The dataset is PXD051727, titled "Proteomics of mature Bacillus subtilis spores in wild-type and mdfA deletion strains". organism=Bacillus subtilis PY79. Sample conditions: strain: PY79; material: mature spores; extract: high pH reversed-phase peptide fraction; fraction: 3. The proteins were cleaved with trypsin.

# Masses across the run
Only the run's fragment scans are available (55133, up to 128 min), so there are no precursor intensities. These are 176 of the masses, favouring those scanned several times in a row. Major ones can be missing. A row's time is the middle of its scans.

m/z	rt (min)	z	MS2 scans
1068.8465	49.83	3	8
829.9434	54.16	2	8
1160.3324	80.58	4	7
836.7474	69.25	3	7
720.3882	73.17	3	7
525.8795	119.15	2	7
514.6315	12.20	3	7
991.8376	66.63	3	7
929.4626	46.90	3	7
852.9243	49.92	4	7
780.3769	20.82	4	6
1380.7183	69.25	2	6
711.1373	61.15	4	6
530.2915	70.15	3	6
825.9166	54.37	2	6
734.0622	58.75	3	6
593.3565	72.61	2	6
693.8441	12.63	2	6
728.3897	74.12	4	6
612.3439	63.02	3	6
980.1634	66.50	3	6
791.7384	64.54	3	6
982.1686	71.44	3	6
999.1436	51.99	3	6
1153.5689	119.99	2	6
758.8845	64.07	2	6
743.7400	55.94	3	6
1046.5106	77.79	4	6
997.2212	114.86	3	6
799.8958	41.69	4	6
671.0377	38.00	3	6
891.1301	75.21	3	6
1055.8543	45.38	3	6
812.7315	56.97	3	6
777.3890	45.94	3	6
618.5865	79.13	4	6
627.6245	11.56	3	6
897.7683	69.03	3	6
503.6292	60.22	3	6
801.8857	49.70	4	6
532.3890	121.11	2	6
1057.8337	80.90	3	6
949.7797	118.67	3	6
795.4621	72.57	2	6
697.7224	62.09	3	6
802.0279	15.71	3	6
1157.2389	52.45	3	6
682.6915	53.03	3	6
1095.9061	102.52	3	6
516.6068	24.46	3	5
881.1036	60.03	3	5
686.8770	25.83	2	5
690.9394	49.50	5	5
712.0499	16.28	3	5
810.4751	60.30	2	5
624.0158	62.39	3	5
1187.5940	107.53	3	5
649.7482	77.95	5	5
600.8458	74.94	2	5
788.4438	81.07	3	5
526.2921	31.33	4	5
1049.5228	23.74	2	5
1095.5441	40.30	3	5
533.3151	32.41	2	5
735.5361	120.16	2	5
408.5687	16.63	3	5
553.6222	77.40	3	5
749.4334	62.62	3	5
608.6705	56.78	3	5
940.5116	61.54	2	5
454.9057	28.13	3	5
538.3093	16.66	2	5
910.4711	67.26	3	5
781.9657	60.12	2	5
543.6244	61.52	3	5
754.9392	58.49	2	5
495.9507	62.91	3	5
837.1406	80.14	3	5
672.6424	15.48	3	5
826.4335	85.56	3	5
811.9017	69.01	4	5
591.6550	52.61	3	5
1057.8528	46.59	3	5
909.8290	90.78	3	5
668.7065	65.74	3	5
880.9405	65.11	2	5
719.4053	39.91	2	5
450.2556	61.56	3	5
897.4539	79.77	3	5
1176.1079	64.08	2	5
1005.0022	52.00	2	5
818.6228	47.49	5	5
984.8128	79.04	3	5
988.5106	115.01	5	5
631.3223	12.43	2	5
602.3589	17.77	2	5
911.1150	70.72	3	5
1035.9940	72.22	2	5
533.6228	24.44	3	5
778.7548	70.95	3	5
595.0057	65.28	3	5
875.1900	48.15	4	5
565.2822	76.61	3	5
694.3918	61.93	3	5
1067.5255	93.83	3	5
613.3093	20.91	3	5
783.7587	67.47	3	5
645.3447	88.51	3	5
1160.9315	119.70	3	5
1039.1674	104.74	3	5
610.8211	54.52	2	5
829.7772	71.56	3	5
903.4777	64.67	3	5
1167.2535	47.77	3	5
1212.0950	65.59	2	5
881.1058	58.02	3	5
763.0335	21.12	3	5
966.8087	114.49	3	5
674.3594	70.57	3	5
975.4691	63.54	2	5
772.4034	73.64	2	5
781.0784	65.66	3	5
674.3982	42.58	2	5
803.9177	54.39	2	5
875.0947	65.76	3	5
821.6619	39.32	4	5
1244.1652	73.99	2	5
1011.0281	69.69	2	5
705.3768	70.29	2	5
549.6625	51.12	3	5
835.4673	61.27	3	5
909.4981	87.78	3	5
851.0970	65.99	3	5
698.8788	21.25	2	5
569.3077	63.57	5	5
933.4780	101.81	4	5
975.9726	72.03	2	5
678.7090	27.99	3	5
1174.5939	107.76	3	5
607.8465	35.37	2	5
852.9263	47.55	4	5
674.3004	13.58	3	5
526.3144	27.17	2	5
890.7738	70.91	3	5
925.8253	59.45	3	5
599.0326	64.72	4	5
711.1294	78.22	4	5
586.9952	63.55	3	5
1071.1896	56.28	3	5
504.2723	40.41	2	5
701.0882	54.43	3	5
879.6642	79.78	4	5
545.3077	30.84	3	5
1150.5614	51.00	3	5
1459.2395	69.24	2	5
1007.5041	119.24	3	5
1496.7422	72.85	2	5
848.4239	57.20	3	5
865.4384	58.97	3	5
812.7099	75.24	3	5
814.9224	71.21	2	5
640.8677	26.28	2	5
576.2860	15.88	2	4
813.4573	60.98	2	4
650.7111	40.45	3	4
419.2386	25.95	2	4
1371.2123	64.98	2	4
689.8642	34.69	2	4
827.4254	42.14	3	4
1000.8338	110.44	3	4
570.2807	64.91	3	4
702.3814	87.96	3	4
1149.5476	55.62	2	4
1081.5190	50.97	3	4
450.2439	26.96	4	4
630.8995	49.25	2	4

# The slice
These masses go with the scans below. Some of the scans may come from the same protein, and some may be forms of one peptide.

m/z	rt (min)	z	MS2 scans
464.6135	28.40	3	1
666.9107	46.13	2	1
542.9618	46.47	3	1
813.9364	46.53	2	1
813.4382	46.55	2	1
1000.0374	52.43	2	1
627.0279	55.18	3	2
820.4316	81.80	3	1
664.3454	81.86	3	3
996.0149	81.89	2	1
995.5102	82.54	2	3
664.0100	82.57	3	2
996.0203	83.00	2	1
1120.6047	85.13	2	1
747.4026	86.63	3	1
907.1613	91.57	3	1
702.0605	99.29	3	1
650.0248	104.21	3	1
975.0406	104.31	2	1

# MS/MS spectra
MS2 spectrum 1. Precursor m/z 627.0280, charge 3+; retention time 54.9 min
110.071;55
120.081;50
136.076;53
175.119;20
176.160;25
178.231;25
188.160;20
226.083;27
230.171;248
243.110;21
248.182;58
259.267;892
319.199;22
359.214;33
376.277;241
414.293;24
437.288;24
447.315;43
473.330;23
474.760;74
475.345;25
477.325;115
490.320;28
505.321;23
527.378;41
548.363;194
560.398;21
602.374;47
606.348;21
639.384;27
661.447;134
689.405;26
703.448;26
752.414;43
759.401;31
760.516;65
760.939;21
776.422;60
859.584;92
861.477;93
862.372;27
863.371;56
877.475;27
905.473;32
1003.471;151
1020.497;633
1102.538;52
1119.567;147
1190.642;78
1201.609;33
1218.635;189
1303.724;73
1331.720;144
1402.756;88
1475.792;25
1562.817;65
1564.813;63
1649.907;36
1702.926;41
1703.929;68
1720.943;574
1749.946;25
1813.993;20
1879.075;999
Putative peptide: (tmt)-EFNREDVVIATK(tmt), very high, 99%
Protein: Aldo-keto reductase IolS (iolS, P46336)
Peak assignments: 1879.075 -> prec, 1020.497 -> b6, 230.171 -> cleaved tag, 376.277 -> y1, 548.363 -> y3, 1218.635 -> b8, 1003.471 -> b6-NH3, 1119.567 -> b7, 1331.720 -> b9, 661.447 -> y4, 477.325 -> y2, 859.584 -> y6, 1402.756 -> b10, 1190.642 -> a8, 1303.724 -> a9, 760.516 -> y5, 776.422 -> b4, 1102.538 -> b7-NH3, 120.081 -> immonium F, 1201.609 -> b8-NH3, 359.214 -> b1, 905.473 -> b5, 759.401 -> b4-NH3, 877.475 -> a5, 760.939 -> y11^2+

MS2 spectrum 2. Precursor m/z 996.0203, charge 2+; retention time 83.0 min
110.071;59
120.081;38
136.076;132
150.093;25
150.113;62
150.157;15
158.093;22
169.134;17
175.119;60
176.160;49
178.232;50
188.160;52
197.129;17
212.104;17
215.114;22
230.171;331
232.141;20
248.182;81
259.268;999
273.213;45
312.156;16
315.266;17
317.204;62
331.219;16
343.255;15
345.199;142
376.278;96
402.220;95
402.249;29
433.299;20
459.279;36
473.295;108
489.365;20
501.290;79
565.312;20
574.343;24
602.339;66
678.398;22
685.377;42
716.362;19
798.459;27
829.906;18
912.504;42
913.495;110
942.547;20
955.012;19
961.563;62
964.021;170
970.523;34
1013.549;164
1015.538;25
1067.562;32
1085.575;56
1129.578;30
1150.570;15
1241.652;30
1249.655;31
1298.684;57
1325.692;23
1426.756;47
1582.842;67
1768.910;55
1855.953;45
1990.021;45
Putative peptide: (tmt)-N(deam)GVTM(ox)LDTAYIYGIGR picked at isotope +1, high, 90%
Protein: Aldo-keto reductase IolS (iolS, P46336)
Peak assignments: 230.171 -> cleaved tag, 1013.549 -> y9, 345.199 -> b1, 136.076 -> immonium Y, 473.295 -> a3, 402.220 -> b2, 501.290 -> b3, 602.339 -> b4, 317.204 -> a1, 175.119 -> y1, 1085.575 -> b9-CH4SO, 1990.021 -> prec, 912.504 -> y8, 685.377 -> b5-CH4SO, 1241.652 -> y11, 402.249 -> y4, 798.459 -> b6-CH4SO, 574.343 -> a4, 215.114 -> y2-NH3, 158.093 -> y1-NH3, 678.398 -> y6, 565.312 -> y5, 232.141 -> y2

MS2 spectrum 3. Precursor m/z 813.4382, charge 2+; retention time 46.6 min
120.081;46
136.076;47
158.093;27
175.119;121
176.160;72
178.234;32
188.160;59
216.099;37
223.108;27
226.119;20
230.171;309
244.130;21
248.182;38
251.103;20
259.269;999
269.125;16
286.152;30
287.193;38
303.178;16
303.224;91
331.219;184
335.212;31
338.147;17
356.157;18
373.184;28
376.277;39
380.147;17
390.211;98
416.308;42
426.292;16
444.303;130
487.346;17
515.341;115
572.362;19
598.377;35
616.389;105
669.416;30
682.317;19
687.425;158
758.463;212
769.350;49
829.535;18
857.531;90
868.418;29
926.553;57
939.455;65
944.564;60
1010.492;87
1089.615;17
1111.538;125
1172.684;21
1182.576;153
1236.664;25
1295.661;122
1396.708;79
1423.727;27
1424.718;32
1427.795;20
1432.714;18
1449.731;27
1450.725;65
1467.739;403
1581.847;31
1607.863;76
Putative peptide: (tmt)-TLATAAVSYESQR, very high, 99%
Protein: Uncharacterized protein YncM (yncM, O31803)
Peak assignments: 230.171 -> cleaved tag, 758.463 -> b6, 331.219 -> b1, 687.425 -> b5, 1182.576 -> y11, 444.303 -> b2, 1111.538 -> y10, 1295.661 -> y12, 175.119 -> y1, 515.341 -> b3, 616.389 -> b4, 390.211 -> y3, 303.224 -> a1, 857.531 -> b7, 1010.492 -> y9, 939.455 -> y8, 944.564 -> b8, 926.553 -> b8-H2O, 769.350 -> y6, 136.076 -> immonium Y, 416.308 -> a2, 216.099 -> int(SQ), 598.377 -> b4-H2O, 286.152 -> y2-NH3, 669.416 -> b5-H2O, 868.418 -> y7, 373.184 -> y3-NH3, 223.108 -> int(SY-CO), 158.093 -> y1-NH3, 1236.664 -> b10, 244.130 -> int(ATA), 226.119 -> int(ATA-H2O), 251.103 -> int(SY), 682.317 -> y5, 829.535 -> a7, 487.346 -> a3, 380.147 -> int(SYE), 1089.615 -> b9-H2O, 426.292 -> b2-H2O, 303.178 -> y2

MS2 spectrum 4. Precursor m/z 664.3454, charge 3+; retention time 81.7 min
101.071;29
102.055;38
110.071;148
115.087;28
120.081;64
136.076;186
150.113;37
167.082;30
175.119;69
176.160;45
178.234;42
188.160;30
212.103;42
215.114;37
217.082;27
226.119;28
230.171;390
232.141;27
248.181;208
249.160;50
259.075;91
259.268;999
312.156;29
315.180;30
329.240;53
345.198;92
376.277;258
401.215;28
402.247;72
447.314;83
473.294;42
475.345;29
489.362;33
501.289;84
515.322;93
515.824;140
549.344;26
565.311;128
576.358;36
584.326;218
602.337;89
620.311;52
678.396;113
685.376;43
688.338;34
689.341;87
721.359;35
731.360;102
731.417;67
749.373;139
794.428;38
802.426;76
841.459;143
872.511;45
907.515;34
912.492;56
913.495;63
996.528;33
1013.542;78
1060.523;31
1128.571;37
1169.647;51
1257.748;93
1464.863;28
Putative peptide: (tmt)-N(deam)GVTM(ox)LDTAYIYGIGR picked at isotope +1, high, 90%
Protein: Aldo-keto reductase IolS (iolS, P46336)
Peak assignments: 230.171 -> cleaved tag, 584.326 -> b4-H2O, 136.076 -> immonium Y, 841.459 -> y7, 749.373 -> b5, 565.311 -> y5, 678.396 -> y6, 731.360 -> b5-H2O, 345.198 -> b1, 602.337 -> b4, 501.289 -> b3, 1013.542 -> y9, 402.247 -> y4, 175.119 -> y1, 913.495 -> y8 iso1, 912.492 -> y8, 685.376 -> b5-CH4SO, 473.294 -> a3, 215.114 -> y2-NH3, 1128.571 -> y10, 1060.523 -> b8-H2O, 232.141 -> y2

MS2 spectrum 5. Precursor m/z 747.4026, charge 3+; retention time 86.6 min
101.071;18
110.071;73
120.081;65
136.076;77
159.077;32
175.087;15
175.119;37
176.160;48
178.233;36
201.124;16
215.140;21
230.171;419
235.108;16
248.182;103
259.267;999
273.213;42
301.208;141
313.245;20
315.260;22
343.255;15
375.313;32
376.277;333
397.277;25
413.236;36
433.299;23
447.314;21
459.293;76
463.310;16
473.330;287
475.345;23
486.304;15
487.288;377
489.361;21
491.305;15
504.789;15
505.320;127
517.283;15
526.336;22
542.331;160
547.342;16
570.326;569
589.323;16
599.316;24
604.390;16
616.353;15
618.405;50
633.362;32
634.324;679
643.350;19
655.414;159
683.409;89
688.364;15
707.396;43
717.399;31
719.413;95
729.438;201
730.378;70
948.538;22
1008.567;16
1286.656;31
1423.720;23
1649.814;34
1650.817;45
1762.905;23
Putative peptide: (tmt)-TADVTLSQEDISFIDK(tmt), high, 90%
Protein: Aldo-keto reductase IolS (iolS, P46336)
Peak assignments: 230.171 -> cleaved tag, 376.277 -> y1, 120.081 -> immonium F, 717.399 -> b5, 101.071 -> immonium Q, 604.390 -> y3, 589.323 -> y8-H2O^2+, 616.353 -> b4, 491.305 -> y2, 517.283 -> b3

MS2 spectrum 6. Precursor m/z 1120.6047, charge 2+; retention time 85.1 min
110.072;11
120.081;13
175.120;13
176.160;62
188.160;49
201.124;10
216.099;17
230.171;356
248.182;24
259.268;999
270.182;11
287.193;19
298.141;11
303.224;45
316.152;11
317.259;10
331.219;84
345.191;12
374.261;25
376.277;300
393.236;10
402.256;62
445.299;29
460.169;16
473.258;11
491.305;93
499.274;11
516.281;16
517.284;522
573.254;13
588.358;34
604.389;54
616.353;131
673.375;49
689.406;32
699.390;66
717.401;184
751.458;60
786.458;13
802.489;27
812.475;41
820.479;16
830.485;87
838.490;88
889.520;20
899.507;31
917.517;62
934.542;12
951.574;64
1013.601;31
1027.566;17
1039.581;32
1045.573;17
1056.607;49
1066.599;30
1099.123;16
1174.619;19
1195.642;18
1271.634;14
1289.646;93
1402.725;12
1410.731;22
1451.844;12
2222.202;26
Same neutral mass as scan 5, in a different charge state. Shared peaks include that scan's b3, b4, b5, y1, y2 and y3.
Putative peptide: (tmt)-TADVTLSQEDISFIDK(tmt), very high, 99%
Protein: Aldo-keto reductase IolS (iolS, P46336)
Peak assignments: 517.284 -> b3, 230.171 -> cleaved tag, 376.277 -> y1, 717.401 -> b5, 616.353 -> b4, 1289.646 -> b10, 491.305 -> y2, 838.490 -> y5, 830.485 -> b6, 331.219 -> b1, 699.390 -> b5-H2O, 951.574 -> y6, 402.256 -> b2, 917.517 -> b7, 751.458 -> y4, 604.389 -> y3, 303.224 -> a1, 812.475 -> b6-H2O, 588.358 -> a4, 689.406 -> a5, 899.507 -> b7-H2O, 1066.599 -> y7, 802.489 -> a6, 374.261 -> a2, 1410.731 -> y10, 889.520 -> a7, 1174.619 -> b9, 1195.642 -> y8, 1045.573 -> b8, 216.099 -> int(SQ), 1027.566 -> b8-H2O, 820.479 -> y5-H2O, 460.169 -> int(SQED), 1271.634 -> b10-H2O, 120.081 -> immonium F, 1402.725 -> b11, 934.542 -> y6-NH3, 499.274 -> b3-H2O, 298.141 -> int(DVT-H2O), 316.152 -> int(DVT), 201.124 -> int(VT)

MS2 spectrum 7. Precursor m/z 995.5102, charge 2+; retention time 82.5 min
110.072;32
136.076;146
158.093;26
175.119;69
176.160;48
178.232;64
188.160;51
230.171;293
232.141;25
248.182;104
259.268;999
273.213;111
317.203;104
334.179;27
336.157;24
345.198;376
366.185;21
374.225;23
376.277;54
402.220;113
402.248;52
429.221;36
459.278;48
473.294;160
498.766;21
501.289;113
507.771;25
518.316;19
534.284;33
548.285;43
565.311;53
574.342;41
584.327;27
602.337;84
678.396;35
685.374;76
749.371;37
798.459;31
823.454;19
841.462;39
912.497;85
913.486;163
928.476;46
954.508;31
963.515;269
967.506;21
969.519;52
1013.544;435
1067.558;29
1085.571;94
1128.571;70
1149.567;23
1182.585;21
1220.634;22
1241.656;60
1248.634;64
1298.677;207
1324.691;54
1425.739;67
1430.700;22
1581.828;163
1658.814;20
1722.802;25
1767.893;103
Putative peptide: (tmt)-N(deam)GVTM(ox)LDTAYIYGIGR, very high, 99%
Protein: Aldo-keto reductase IolS (iolS, P46336)
Peak assignments: 1013.544 -> y9, 345.198 -> b1, 230.171 -> cleaved tag, 963.515 -> prec-CH4SO^2+, 913.486 -> b7-CH4SO, 1581.828 -> y15-CH4SO, 473.294 -> a3, 136.076 -> immonium Y, 501.289 -> b3, 402.220 -> b2, 317.203 -> a1, 1085.571 -> b9-CH4SO, 912.497 -> y8, 602.337 -> b4, 685.374 -> b5-CH4SO, 1128.571 -> y10, 175.119 -> y1, 1425.739 -> y13-CH4SO, 1248.634 -> b10-CH4SO, 1241.656 -> y11, 1324.691 -> y12-CH4SO, 565.311 -> y5, 402.248 -> y4, 548.285 -> y5-NH3, 574.342 -> a4, 841.462 -> y7, 749.371 -> b5, 678.396 -> y6, 798.459 -> b6-CH4SO, 334.179 -> int(IYG), 584.327 -> b4-H2O, 158.093 -> y1-NH3, 232.141 -> y2, 336.157 -> int(TAY), 374.225 -> a2, 1149.567 -> b9, 498.766 -> y9-NH3^2+

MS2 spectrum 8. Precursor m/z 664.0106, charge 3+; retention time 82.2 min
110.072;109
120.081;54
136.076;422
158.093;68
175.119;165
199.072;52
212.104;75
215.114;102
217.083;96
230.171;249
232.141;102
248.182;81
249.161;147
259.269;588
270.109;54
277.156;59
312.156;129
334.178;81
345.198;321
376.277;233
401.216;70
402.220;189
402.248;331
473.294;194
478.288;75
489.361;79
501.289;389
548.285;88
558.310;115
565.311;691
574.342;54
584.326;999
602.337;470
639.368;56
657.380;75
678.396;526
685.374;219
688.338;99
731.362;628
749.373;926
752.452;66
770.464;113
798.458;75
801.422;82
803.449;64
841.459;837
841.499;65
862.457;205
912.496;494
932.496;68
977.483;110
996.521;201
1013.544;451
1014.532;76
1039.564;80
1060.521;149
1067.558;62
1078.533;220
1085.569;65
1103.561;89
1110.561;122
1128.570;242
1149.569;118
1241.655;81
The same neutral mass as scan 7, in a different charge state and at about the same time. Recurring here: scan 7's y4, y5, y6, y7, y8, y9, y10 and y11.
Putative peptide: (tmt)-N(deam)GVTM(ox)LDTAYIYGIGR, very high, 99%
Protein: Aldo-keto reductase IolS (iolS, P46336)
Peak assignments: 584.326 -> b4-H2O, 749.373 -> b5, 841.459 -> y7, 565.311 -> y5, 731.362 -> b5-H2O, 678.396 -> y6, 912.496 -> y8, 602.337 -> b4, 1013.544 -> y9, 136.076 -> immonium Y, 501.289 -> b3, 402.248 -> y4, 345.198 -> b1, 230.171 -> cleaved tag, 1128.570 -> y10, 1078.533 -> b8, 685.374 -> b5-CH4SO, 862.457 -> b6, 996.521 -> y9-NH3, 473.294 -> a3, 402.220 -> b2, 175.119 -> y1, 1060.521 -> b8-H2O, 249.161 -> int(YI-CO), 1110.561 -> y10-H2O, 1149.569 -> b9, 977.483 -> b7, 232.141 -> y2, 215.114 -> y2-NH3, 217.083 -> int(DT), 548.285 -> y5-NH3, 334.178 -> int(IYG), 1241.655 -> y11, 1014.532 -> b8-CH4SO, 798.458 -> b6-CH4SO, 158.093 -> y1-NH3, 1085.569 -> b9-CH4SO, 277.156 -> int(YI), 574.342 -> a4, 199.072 -> int(DT-H2O)

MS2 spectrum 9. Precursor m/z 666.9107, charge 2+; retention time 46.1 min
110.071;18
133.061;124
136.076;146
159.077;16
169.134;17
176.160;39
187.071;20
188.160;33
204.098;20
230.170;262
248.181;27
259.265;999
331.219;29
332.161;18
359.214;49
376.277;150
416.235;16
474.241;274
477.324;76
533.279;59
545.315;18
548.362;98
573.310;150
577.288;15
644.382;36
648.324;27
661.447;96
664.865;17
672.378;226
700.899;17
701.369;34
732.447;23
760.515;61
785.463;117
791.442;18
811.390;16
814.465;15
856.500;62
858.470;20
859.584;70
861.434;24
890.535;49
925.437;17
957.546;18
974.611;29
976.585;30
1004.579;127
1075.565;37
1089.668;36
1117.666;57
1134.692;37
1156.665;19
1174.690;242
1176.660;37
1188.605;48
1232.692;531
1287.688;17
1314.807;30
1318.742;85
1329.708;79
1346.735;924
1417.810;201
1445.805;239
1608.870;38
Against scan 1, this peptide measures about 546.26 Da lighter. Shared peaks include that scan's b1, y1, y2, y3, y4, y5 and y6. Shifted by that mass: scan 1's b6 to 474.241 (b2 here), b7 to 573.310 (b3 here), b8 to 672.378 (b4 here), b9 to 785.463 (b5 here), b10 to 856.500 (b6 here).
Putative peptide: (tmt)-EDVVIATK(tmt), very high, 99%
Protein: Aldo-keto reductase IolS (iolS, P46336)
Peak assignments: 474.241 -> b2, 230.170 -> cleaved tag, 672.378 -> b4, 573.310 -> b3, 376.277 -> y1, 785.463 -> b5, 548.362 -> y3, 661.447 -> y4, 477.324 -> y2, 859.584 -> y6, 856.500 -> b6, 760.515 -> y5, 359.214 -> b1, 644.382 -> a4, 974.611 -> y7, 331.219 -> a1, 545.315 -> a3, 957.546 -> b7

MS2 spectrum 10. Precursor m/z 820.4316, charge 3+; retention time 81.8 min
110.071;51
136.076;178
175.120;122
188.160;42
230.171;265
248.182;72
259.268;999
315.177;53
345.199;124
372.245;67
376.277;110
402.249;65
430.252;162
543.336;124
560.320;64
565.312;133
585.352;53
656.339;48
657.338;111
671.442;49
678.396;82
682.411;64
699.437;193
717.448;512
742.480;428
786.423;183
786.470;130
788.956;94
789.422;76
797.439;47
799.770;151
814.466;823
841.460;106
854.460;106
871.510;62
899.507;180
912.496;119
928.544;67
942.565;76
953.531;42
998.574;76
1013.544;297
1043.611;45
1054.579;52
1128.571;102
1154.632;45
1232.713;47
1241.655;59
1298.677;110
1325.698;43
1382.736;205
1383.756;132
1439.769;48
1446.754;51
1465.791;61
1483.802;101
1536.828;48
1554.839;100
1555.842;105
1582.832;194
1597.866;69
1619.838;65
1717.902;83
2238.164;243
Relative to scan 8, this peptide measures about 469.26 Da heavier. Shared peaks include scan 8's y4, y5, y6, y7, y8, y9, y10 and y11. Moved by the same mass: that scan's b1 to 814.466 (b5 here), b7 to 1446.754 (b11 here).
Putative peptide: (tmt)-EAIRN(deam)GVTM(ox)LDTAYIYGIGR, very high, 99%
Protein: Aldo-keto reductase IolS (iolS, P46336)
Peak assignments: 814.466 -> b5, 1013.544 -> y9, 230.171 -> cleaved tag, 699.437 -> b4, 136.076 -> immonium Y, 430.252 -> b2, 565.312 -> y5, 786.470 -> a5, 543.336 -> b3, 175.120 -> y1, 912.496 -> y8, 854.460 -> b6-NH3, 841.460 -> y7, 1555.842 -> b13-CH4SO iso1, 1128.571 -> y10, 1483.802 -> b12-CH4SO, 1554.839 -> b13-CH4SO, 1717.902 -> b14-CH4SO, 678.396 -> y6, 402.249 -> y4, 682.411 -> b4-NH3, 1241.655 -> y11, 1054.579 -> b8-NH3, 1446.754 -> b11, 671.442 -> a4, 797.439 -> b5-NH3, 953.531 -> b7-NH3

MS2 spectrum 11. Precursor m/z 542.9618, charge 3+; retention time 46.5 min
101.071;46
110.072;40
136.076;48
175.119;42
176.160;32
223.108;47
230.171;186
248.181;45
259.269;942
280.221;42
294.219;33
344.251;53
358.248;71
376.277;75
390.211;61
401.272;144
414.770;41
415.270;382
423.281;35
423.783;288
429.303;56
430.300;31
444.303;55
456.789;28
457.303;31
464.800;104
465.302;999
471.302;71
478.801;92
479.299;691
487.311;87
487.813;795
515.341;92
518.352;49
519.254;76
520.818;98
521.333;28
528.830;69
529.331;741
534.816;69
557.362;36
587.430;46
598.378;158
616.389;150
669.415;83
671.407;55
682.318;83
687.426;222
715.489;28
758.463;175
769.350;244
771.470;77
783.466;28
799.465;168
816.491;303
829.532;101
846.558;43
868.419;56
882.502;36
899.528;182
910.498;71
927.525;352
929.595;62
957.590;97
Putative peptide: (tmt)-TLATAAVSYESQR picked at isotope +1, very high, 99%
Protein: Uncharacterized protein YncM (yncM, O31803)
Peak assignments: 769.350 -> y6, 687.426 -> b5, 230.171 -> cleaved tag, 758.463 -> b6, 598.378 -> b4-H2O, 616.389 -> b4, 515.341 -> b3, 669.415 -> b5-H2O, 682.318 -> y5, 519.254 -> y4, 390.211 -> y3, 868.419 -> y7, 444.303 -> b2, 136.076 -> immonium Y, 101.071 -> immonium Q, 175.119 -> y1

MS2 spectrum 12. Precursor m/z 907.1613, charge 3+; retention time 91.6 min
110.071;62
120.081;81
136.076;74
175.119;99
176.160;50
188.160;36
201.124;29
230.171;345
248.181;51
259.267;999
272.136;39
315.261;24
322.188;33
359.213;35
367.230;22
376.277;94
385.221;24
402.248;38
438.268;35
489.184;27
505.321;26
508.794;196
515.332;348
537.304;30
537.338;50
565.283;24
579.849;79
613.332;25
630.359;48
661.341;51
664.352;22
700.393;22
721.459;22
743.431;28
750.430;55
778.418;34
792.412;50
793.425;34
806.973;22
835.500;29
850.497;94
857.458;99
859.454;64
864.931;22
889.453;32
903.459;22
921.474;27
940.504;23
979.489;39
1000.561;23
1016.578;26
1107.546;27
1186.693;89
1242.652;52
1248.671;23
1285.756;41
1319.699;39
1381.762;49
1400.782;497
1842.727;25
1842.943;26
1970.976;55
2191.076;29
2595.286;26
Putative peptide: (tmt)-EANK(tmt)DGLVDVLQGEYN(deam)LLNR, very high, 99%
Protein: Aldo-keto reductase IolS (iolS, P46336)
Peak assignments: 1400.782 -> b9, 515.332 -> y4, 230.171 -> cleaved tag, 508.794 -> b5^2+, 175.119 -> y1, 1186.693 -> b7, 136.076 -> immonium Y, 750.430 -> b10^2+, 630.359 -> y5, 1285.756 -> b8, 979.489 -> y8, 272.136 -> y2-NH3, 1319.699 -> y11, 402.248 -> y3, 359.213 -> b1, 793.425 -> y6, 537.304 -> b6^2+, 1107.546 -> y9, 1016.578 -> b5, 613.332 -> y5-NH3, 385.221 -> y3-NH3, 806.973 -> b11^2+

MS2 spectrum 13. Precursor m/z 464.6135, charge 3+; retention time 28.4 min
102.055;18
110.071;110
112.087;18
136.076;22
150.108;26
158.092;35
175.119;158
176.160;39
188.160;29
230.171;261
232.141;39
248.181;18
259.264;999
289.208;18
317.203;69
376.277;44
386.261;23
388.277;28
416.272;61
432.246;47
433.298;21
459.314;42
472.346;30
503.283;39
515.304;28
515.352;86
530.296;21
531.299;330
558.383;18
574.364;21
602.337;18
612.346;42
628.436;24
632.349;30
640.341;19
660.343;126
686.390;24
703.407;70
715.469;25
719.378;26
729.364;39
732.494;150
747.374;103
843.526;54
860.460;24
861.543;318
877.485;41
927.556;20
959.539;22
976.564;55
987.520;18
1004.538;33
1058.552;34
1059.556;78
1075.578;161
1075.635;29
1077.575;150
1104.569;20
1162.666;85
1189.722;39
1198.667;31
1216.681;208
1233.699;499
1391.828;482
Putative peptide: (tmt)-SVDESLK(tmt)R, very high, 99%
Protein: Aldo-keto reductase IolS (iolS, P46336)
Peak assignments: 1391.828 -> prec, 531.299 -> b3, 861.543 -> y5, 230.171 -> cleaved tag, 175.119 -> y1, 732.494 -> y4, 660.343 -> b4, 747.374 -> b5, 515.352 -> y2-NH3, 317.203 -> b1, 416.272 -> b2, 976.564 -> y6, 843.526 -> y5-H2O, 729.364 -> b5-H2O, 158.092 -> y1-NH3, 632.349 -> a4, 1075.635 -> y7, 388.277 -> a2, 719.378 -> a5, 715.469 -> y4-NH3, 860.460 -> b6, 628.436 -> y3-NH3, 959.539 -> y6-NH3, 289.208 -> a1, 102.055 -> immonium E, 558.383 -> int(SLK(tmt)), 112.087 -> immonium R-NH3

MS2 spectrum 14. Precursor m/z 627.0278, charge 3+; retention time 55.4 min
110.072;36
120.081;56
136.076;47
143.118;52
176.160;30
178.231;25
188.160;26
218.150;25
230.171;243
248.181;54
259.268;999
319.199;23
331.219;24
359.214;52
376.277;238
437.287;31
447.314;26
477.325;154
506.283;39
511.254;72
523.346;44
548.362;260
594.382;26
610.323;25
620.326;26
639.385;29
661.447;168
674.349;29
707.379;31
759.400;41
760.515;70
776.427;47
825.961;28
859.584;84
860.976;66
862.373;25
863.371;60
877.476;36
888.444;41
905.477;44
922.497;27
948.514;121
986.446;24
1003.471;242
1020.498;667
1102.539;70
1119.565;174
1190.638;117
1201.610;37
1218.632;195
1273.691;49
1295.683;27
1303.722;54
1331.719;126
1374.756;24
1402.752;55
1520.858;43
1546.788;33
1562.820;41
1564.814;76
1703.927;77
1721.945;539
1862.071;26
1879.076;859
The same precursor as scan 1. Shared peaks include scan 1's b9, b10, y1, y2, y3, y4, y5 and y6.
Putative peptide: (tmt)-EFNREDVVIATK(tmt), very high, 99%
Protein: Aldo-keto reductase IolS (iolS, P46336)
Peak assignments: 1879.076 -> prec, 1020.498 -> b6, 548.362 -> y3, 230.171 -> cleaved tag, 1003.471 -> b6-NH3, 376.277 -> y1, 1218.632 -> b8, 1119.565 -> b7, 661.447 -> y4, 477.325 -> y2, 1331.719 -> b9, 1190.638 -> a8, 859.584 -> y6, 1102.539 -> b7-NH3, 760.515 -> y5, 120.081 -> immonium F, 1402.752 -> b10, 1303.722 -> a9, 359.214 -> b1, 776.427 -> b4, 905.477 -> b5, 1520.858 -> y11, 888.444 -> b5-NH3, 759.400 -> b4-NH3, 506.283 -> b2, 1201.610 -> b8-NH3, 877.476 -> a5, 620.326 -> b3, 1374.756 -> a10, 331.219 -> a1

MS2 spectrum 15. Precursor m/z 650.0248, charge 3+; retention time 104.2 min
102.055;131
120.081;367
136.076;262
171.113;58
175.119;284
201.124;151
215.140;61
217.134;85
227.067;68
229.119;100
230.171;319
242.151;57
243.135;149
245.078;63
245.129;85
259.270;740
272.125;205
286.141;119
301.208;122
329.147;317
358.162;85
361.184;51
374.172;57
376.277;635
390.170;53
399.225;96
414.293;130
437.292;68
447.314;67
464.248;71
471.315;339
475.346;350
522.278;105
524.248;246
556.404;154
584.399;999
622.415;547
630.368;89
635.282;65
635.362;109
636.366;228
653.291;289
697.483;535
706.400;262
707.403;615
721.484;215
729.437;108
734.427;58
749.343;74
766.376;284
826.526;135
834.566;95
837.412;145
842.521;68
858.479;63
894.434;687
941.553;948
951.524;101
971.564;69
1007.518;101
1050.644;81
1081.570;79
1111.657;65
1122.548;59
Putative peptide: (tmt)-AIGLLEDLGAIEYADR, very high, 99%
Protein: Uncharacterized ABC transporter ATP-binding protein YlmA (ylmA, O31723)
Peak assignments: 584.399 -> b4, 941.553 -> b7, 894.434 -> y8, 697.483 -> b5, 471.315 -> b3, 230.171 -> cleaved tag, 653.291 -> y5, 175.119 -> y1, 766.376 -> y6, 136.076 -> immonium Y, 524.248 -> y4, 556.404 -> a4, 201.124 -> int(DL-CO), 243.135 -> int(LE), 837.412 -> y7, 826.526 -> b6, 102.055 -> immonium E, 414.293 -> b2, 301.208 -> b1, 286.141 -> int(DLG), 1007.518 -> y9, 229.119 -> int(DL), 358.162 -> int(LED), 749.343 -> y6-NH3, 227.067 -> int(ED-H2O), 1111.657 -> b9, 635.282 -> y5-H2O, 245.078 -> int(ED), 215.140 -> int(LE-CO), 1122.548 -> y10, 171.113 -> int(IG), 242.151 -> int(LGA), 361.184 -> y3

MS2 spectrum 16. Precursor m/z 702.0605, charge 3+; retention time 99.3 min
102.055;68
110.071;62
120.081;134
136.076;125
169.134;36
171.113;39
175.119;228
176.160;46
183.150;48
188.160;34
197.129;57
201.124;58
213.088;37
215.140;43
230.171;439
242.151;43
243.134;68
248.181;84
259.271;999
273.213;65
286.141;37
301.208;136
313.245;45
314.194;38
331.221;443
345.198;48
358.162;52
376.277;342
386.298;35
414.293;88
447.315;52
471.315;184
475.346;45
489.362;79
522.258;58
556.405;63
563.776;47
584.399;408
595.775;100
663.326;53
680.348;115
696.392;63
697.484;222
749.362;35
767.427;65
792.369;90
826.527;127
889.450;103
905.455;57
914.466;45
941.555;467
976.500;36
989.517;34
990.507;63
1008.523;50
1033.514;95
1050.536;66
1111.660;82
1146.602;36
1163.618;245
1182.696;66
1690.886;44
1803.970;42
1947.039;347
Relative to scan 15, this peptide measures about 156.11 Da heavier. Shared peaks include that scan's b2, b3, b4, b5, b6, b7, b9 and y1. Shifted by that mass: that scan's y4 to 680.348 (y5 here), y8 to 1050.536 (y9 here), y9 to 1163.618 (y10 here).
Putative peptide: (tmt)-AIGLLEDLGAIEYADRR, very high, 99%
Protein: Uncharacterized ABC transporter ATP-binding protein YlmA (ylmA, O31723)
Peak assignments: 941.555 -> b7, 331.221 -> y2, 230.171 -> cleaved tag, 584.399 -> b4, 1163.618 -> y10, 175.119 -> y1, 697.484 -> b5, 471.315 -> b3, 301.208 -> b1, 826.527 -> b6, 136.076 -> immonium Y, 680.348 -> y5, 1033.514 -> y9-NH3, 792.369 -> y6-NH3, 414.293 -> b2, 1111.660 -> b9, 102.055 -> immonium E, 243.134 -> int(LE), 1050.536 -> y9, 1182.696 -> b10, 273.213 -> a1, 696.392 -> prec-NH3^3+, 556.405 -> a4, 905.455 -> y7-NH3, 663.326 -> y5-NH3, 358.162 -> int(LED), 1690.886 -> y15, 215.140 -> int(LE-CO), 242.151 -> int(LGA), 1803.970 -> y16, 171.113 -> int(IG), 314.194 -> y2-NH3, 286.141 -> int(DLG), 1146.602 -> y10-NH3, 386.298 -> a2

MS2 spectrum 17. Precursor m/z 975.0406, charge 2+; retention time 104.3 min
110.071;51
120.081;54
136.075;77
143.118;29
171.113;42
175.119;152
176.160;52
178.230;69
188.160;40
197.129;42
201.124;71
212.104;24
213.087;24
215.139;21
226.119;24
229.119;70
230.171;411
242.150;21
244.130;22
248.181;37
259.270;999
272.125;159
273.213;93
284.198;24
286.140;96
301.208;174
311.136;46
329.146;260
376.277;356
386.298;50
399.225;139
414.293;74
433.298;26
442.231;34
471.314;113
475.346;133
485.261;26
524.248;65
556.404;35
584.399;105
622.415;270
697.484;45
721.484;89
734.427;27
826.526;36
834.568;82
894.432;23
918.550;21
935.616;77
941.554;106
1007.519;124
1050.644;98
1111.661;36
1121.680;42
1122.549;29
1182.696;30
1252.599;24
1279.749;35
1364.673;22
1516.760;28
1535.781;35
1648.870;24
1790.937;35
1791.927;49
Putative peptide: (tmt)-AIGLLEDLGAIEYADR picked at isotope +1, very high, 99%
Protein: Uncharacterized ABC transporter ATP-binding protein YlmA (ylmA, O31723)
Peak assignments: 230.171 -> cleaved tag, 301.208 -> b1, 175.119 -> y1, 1007.519 -> y9, 471.314 -> b3, 941.554 -> b7, 584.399 -> b4, 286.140 -> int(DLG), 273.213 -> a1, 136.075 -> immonium Y, 414.293 -> b2, 524.248 -> y4, 386.298 -> a2, 697.484 -> b5, 826.526 -> b6, 1111.661 -> b9, 556.404 -> a4, 1182.696 -> b10, 1122.549 -> y10, 1516.760 -> y14-H2O, 284.198 -> int(IGL), 894.432 -> y8, 1364.673 -> y12, 242.150 -> int(LGA)

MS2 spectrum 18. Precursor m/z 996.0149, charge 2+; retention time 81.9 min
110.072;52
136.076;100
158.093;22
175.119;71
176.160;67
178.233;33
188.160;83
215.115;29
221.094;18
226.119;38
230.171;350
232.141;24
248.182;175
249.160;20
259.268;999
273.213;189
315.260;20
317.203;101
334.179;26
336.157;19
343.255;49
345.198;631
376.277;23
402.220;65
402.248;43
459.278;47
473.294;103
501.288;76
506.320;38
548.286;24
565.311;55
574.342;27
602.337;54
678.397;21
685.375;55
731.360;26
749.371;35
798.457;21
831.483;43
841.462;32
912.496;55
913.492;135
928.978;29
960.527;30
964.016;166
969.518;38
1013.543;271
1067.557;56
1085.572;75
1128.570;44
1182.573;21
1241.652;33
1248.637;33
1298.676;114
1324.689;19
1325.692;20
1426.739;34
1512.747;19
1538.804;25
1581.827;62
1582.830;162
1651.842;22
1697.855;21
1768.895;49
Putative peptide: (tmt)-N(deam)GVTM(ox)LDTAYIYGIGR picked at isotope +1, high, 90%
Protein: Aldo-keto reductase IolS (iolS, P46336)
Peak assignments: 345.198 -> b1, 230.171 -> cleaved tag, 1013.543 -> y9, 1582.830 -> y15-CH4SO iso1, 913.492 -> y8 iso1, 473.294 -> a3, 317.203 -> a1, 136.076 -> immonium Y, 501.288 -> b3, 1085.572 -> b9-CH4SO, 175.119 -> y1, 402.220 -> b2, 1581.827 -> y15-CH4SO, 685.375 -> b5-CH4SO, 565.311 -> y5, 912.496 -> y8, 602.337 -> b4, 1128.570 -> y10, 402.248 -> y4, 749.371 -> b5, 1248.637 -> b10-CH4SO, 1241.652 -> y11, 841.462 -> y7, 215.115 -> y2-NH3, 574.342 -> a4, 334.179 -> int(IYG), 731.360 -> b5-H2O, 232.141 -> y2, 548.286 -> y5-NH3, 158.093 -> y1-NH3, 798.457 -> b6-CH4SO, 678.397 -> y6, 1325.692 -> y12-CH4SO iso1, 336.157 -> int(TAY), 1324.689 -> y12-CH4SO

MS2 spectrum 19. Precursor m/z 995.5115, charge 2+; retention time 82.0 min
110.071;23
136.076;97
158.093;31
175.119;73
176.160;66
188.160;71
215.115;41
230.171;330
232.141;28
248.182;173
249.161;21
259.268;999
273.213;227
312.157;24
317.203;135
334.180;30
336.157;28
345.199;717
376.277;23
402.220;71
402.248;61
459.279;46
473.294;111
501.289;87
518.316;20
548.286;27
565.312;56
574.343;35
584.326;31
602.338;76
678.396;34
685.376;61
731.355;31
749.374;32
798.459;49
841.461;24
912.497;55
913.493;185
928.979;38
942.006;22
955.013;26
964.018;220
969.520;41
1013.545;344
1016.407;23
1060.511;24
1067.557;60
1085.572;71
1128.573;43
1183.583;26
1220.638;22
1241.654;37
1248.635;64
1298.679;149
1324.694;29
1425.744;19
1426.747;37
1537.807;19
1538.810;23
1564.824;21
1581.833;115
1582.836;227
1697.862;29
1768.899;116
Same neutral mass as scan 8, at another charge and at about the same time. Recurring here: that scan's y4, y5, y6, y7, y8, y9, y10 and y11.
Putative peptide: (tmt)-N(deam)GVTM(ox)LDTAYIYGIGR, very high, 99%
Protein: Aldo-keto reductase IolS (iolS, P46336)
Peak assignments: 345.199 -> b1, 1013.545 -> y9, 230.171 -> cleaved tag, 317.203 -> a1, 1581.833 -> y15-CH4SO, 473.294 -> a3, 136.076 -> immonium Y, 501.289 -> b3, 602.338 -> b4, 175.119 -> y1, 402.220 -> b2, 1085.572 -> b9-CH4SO, 1248.635 -> b10-CH4SO, 402.248 -> y4, 685.376 -> b5-CH4SO, 565.312 -> y5, 912.497 -> y8, 798.459 -> b6-CH4SO, 1128.573 -> y10, 215.115 -> y2-NH3, 1241.654 -> y11, 574.343 -> a4, 678.396 -> y6, 749.374 -> b5, 158.093 -> y1-NH3, 584.326 -> b4-H2O, 334.180 -> int(IYG), 1324.694 -> y12-CH4SO, 232.141 -> y2, 336.157 -> int(TAY), 548.286 -> y5-NH3, 841.461 -> y7, 1425.744 -> y13-CH4SO

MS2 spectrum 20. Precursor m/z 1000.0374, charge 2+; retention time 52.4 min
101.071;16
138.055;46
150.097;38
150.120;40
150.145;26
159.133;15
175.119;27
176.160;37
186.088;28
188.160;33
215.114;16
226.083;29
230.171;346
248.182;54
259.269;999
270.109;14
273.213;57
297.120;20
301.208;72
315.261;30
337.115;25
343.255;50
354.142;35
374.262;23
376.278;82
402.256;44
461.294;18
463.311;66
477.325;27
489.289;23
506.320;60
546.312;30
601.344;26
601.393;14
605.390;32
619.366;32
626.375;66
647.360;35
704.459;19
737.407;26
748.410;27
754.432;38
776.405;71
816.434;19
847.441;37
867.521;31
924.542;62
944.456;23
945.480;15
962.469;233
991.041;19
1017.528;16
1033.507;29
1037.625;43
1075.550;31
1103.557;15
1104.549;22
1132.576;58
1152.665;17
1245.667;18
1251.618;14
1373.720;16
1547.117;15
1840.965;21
Putative peptide: (tmt)-ATSGTEADIGLQYSK(tmt), very high, 99%
Protein: Uncharacterized protein YncM (yncM, O31803)
Peak assignments: 230.171 -> cleaved tag, 962.469 -> b8, 376.278 -> y1, 301.208 -> b1, 776.405 -> b6, 463.311 -> y2, 626.375 -> y3, 924.542 -> y6, 1132.576 -> b10, 273.213 -> a1, 402.256 -> b2, 1037.625 -> y7, 754.432 -> y4, 847.441 -> b7, 647.360 -> b5, 619.366 -> a5, 867.521 -> y5, 1075.550 -> b9, 546.312 -> b4, 748.410 -> a6, 737.407 -> y4-NH3, 489.289 -> b3, 374.262 -> a2, 944.456 -> b8-H2O, 991.041 -> prec-H2O^2+, 1245.667 -> b11, 461.294 -> a3, 1373.720 -> b12, 101.071 -> immonium Q

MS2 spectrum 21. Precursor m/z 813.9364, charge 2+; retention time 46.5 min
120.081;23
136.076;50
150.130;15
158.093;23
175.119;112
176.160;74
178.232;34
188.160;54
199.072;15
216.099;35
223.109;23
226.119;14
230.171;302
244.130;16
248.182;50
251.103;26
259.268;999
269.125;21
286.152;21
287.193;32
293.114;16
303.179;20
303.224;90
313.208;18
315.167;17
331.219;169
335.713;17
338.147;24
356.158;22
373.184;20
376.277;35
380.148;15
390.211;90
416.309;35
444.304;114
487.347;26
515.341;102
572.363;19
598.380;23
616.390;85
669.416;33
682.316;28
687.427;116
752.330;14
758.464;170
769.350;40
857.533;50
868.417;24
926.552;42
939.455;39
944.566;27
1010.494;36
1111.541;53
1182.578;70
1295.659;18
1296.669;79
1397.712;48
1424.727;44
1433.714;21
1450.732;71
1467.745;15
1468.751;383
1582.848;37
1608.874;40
Putative peptide: (tmt)-TLATAAVSYESQR picked at isotope +1, very high, 99%
Protein: Uncharacterized protein YncM (yncM, O31803)
Peak assignments: 230.171 -> cleaved tag, 758.464 -> b6, 331.219 -> b1, 687.427 -> b5, 444.304 -> b2, 175.119 -> y1, 515.341 -> b3, 303.224 -> a1, 390.211 -> y3, 616.390 -> b4, 1296.669 -> y12 iso1, 1182.578 -> y11, 1111.541 -> y10, 857.533 -> b7, 136.076 -> immonium Y, 926.552 -> b8-H2O, 769.350 -> y6, 939.455 -> y8, 1010.494 -> y9, 416.309 -> a2, 669.416 -> b5-H2O, 682.316 -> y5, 944.566 -> b8, 487.347 -> a3, 868.417 -> y7, 158.093 -> y1-NH3, 598.380 -> b4-H2O, 286.152 -> y2-NH3, 303.179 -> y2, 373.184 -> y3-NH3, 1295.659 -> y12, 315.167 -> int(ATAA), 244.130 -> int(ATA), 380.148 -> int(SYE), 226.119 -> int(ATA-H2O), 752.330 -> y6-NH3

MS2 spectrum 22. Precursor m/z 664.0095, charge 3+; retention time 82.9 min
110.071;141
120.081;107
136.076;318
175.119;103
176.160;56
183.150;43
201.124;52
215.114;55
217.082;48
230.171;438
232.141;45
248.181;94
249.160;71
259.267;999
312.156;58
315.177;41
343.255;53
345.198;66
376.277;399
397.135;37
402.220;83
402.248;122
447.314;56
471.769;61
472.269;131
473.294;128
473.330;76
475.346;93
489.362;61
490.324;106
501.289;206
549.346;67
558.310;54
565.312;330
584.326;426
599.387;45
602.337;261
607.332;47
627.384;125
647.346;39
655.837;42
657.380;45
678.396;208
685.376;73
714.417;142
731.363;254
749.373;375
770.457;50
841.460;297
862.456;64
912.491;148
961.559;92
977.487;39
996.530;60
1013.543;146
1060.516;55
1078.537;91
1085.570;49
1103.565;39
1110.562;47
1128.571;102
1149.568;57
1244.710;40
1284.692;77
The same neutral mass as scan 7, at another charge and at about the same time. Recurring here: scan 7's y2, y4, y5, y6, y7, y8, y9 and y10.
Putative peptide: (tmt)-N(deam)GVTM(ox)LDTAYIYGIGR, very high, 99%
Protein: Aldo-keto reductase IolS (iolS, P46336)
Peak assignments: 230.171 -> cleaved tag, 584.326 -> b4-H2O, 749.373 -> b5, 565.312 -> y5, 136.076 -> immonium Y, 841.460 -> y7, 602.337 -> b4, 731.363 -> b5-H2O, 678.396 -> y6, 501.289 -> b3, 912.491 -> y8, 1013.543 -> y9, 473.294 -> a3, 402.248 -> y4, 175.119 -> y1, 1128.571 -> y10, 1078.537 -> b8, 402.220 -> b2, 685.376 -> b5-CH4SO, 345.198 -> b1, 862.456 -> b6, 1149.568 -> b9, 1060.516 -> b8-H2O, 215.114 -> y2-NH3, 201.124 -> int(VT), 1085.570 -> b9-CH4SO, 217.082 -> int(DT), 1110.562 -> y10-H2O, 232.141 -> y2, 977.487 -> b7

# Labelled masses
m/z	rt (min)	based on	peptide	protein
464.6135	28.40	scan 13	(tmt)-SVDESLK(tmt)R	iolS
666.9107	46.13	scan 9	(tmt)-EDVVIATK(tmt)	iolS
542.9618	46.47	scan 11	(tmt)-TLATAAVSYESQR picked at isotope +1	yncM
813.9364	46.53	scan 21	(tmt)-TLATAAVSYESQR picked at isotope +1	yncM
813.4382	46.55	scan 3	(tmt)-TLATAAVSYESQR	yncM
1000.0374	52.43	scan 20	(tmt)-ATSGTEADIGLQYSK(tmt)	yncM
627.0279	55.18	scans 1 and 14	(tmt)-EFNREDVVIATK(tmt)	iolS
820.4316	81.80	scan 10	(tmt)-EAIRN(deam)GVTM(ox)LDTAYIYGIGR	iolS
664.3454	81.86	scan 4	(tmt)-N(deam)GVTM(ox)LDTAYIYGIGR picked at isotope +1	iolS
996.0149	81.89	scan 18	(tmt)-N(deam)GVTM(ox)LDTAYIYGIGR picked at isotope +1	iolS
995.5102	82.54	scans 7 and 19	(tmt)-N(deam)GVTM(ox)LDTAYIYGIGR	iolS
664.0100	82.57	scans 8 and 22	(tmt)-N(deam)GVTM(ox)LDTAYIYGIGR	iolS
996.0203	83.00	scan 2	(tmt)-N(deam)GVTM(ox)LDTAYIYGIGR picked at isotope +1	iolS
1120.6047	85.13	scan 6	(tmt)-TADVTLSQEDISFIDK(tmt)	iolS
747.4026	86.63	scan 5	(tmt)-TADVTLSQEDISFIDK(tmt)	iolS
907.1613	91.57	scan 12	(tmt)-EANK(tmt)DGLVDVLQGEYN(deam)LLNR	iolS
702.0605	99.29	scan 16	(tmt)-AIGLLEDLGAIEYADRR	ylmA
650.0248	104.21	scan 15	(tmt)-AIGLLEDLGAIEYADR	ylmA
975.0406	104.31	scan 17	(tmt)-AIGLLEDLGAIEYADR picked at isotope +1	ylmA

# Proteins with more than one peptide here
- Scans 1, 2, 4, 5, 6, 7, 8, 9, 10, 12, 13, 14, 18, 19 and 22: 7 peptides of Aldo-keto reductase IolS (iolS, P46336). These scans cover residues 43-62, 73-84, 106-113, 164-183 and 292-307 of its 310 residues.
- Scans 3, 11, 20 and 21: 2 peptides of Uncharacterized protein YncM (yncM, O31803). These scans cover residues 95-109 and 192-204 of its 250 residues.
- Scans 15, 16 and 17: 2 peptides of Uncharacterized ABC transporter ATP-binding protein YlmA (ylmA, O31723). These scans cover residues 122-138 of its 264 residues.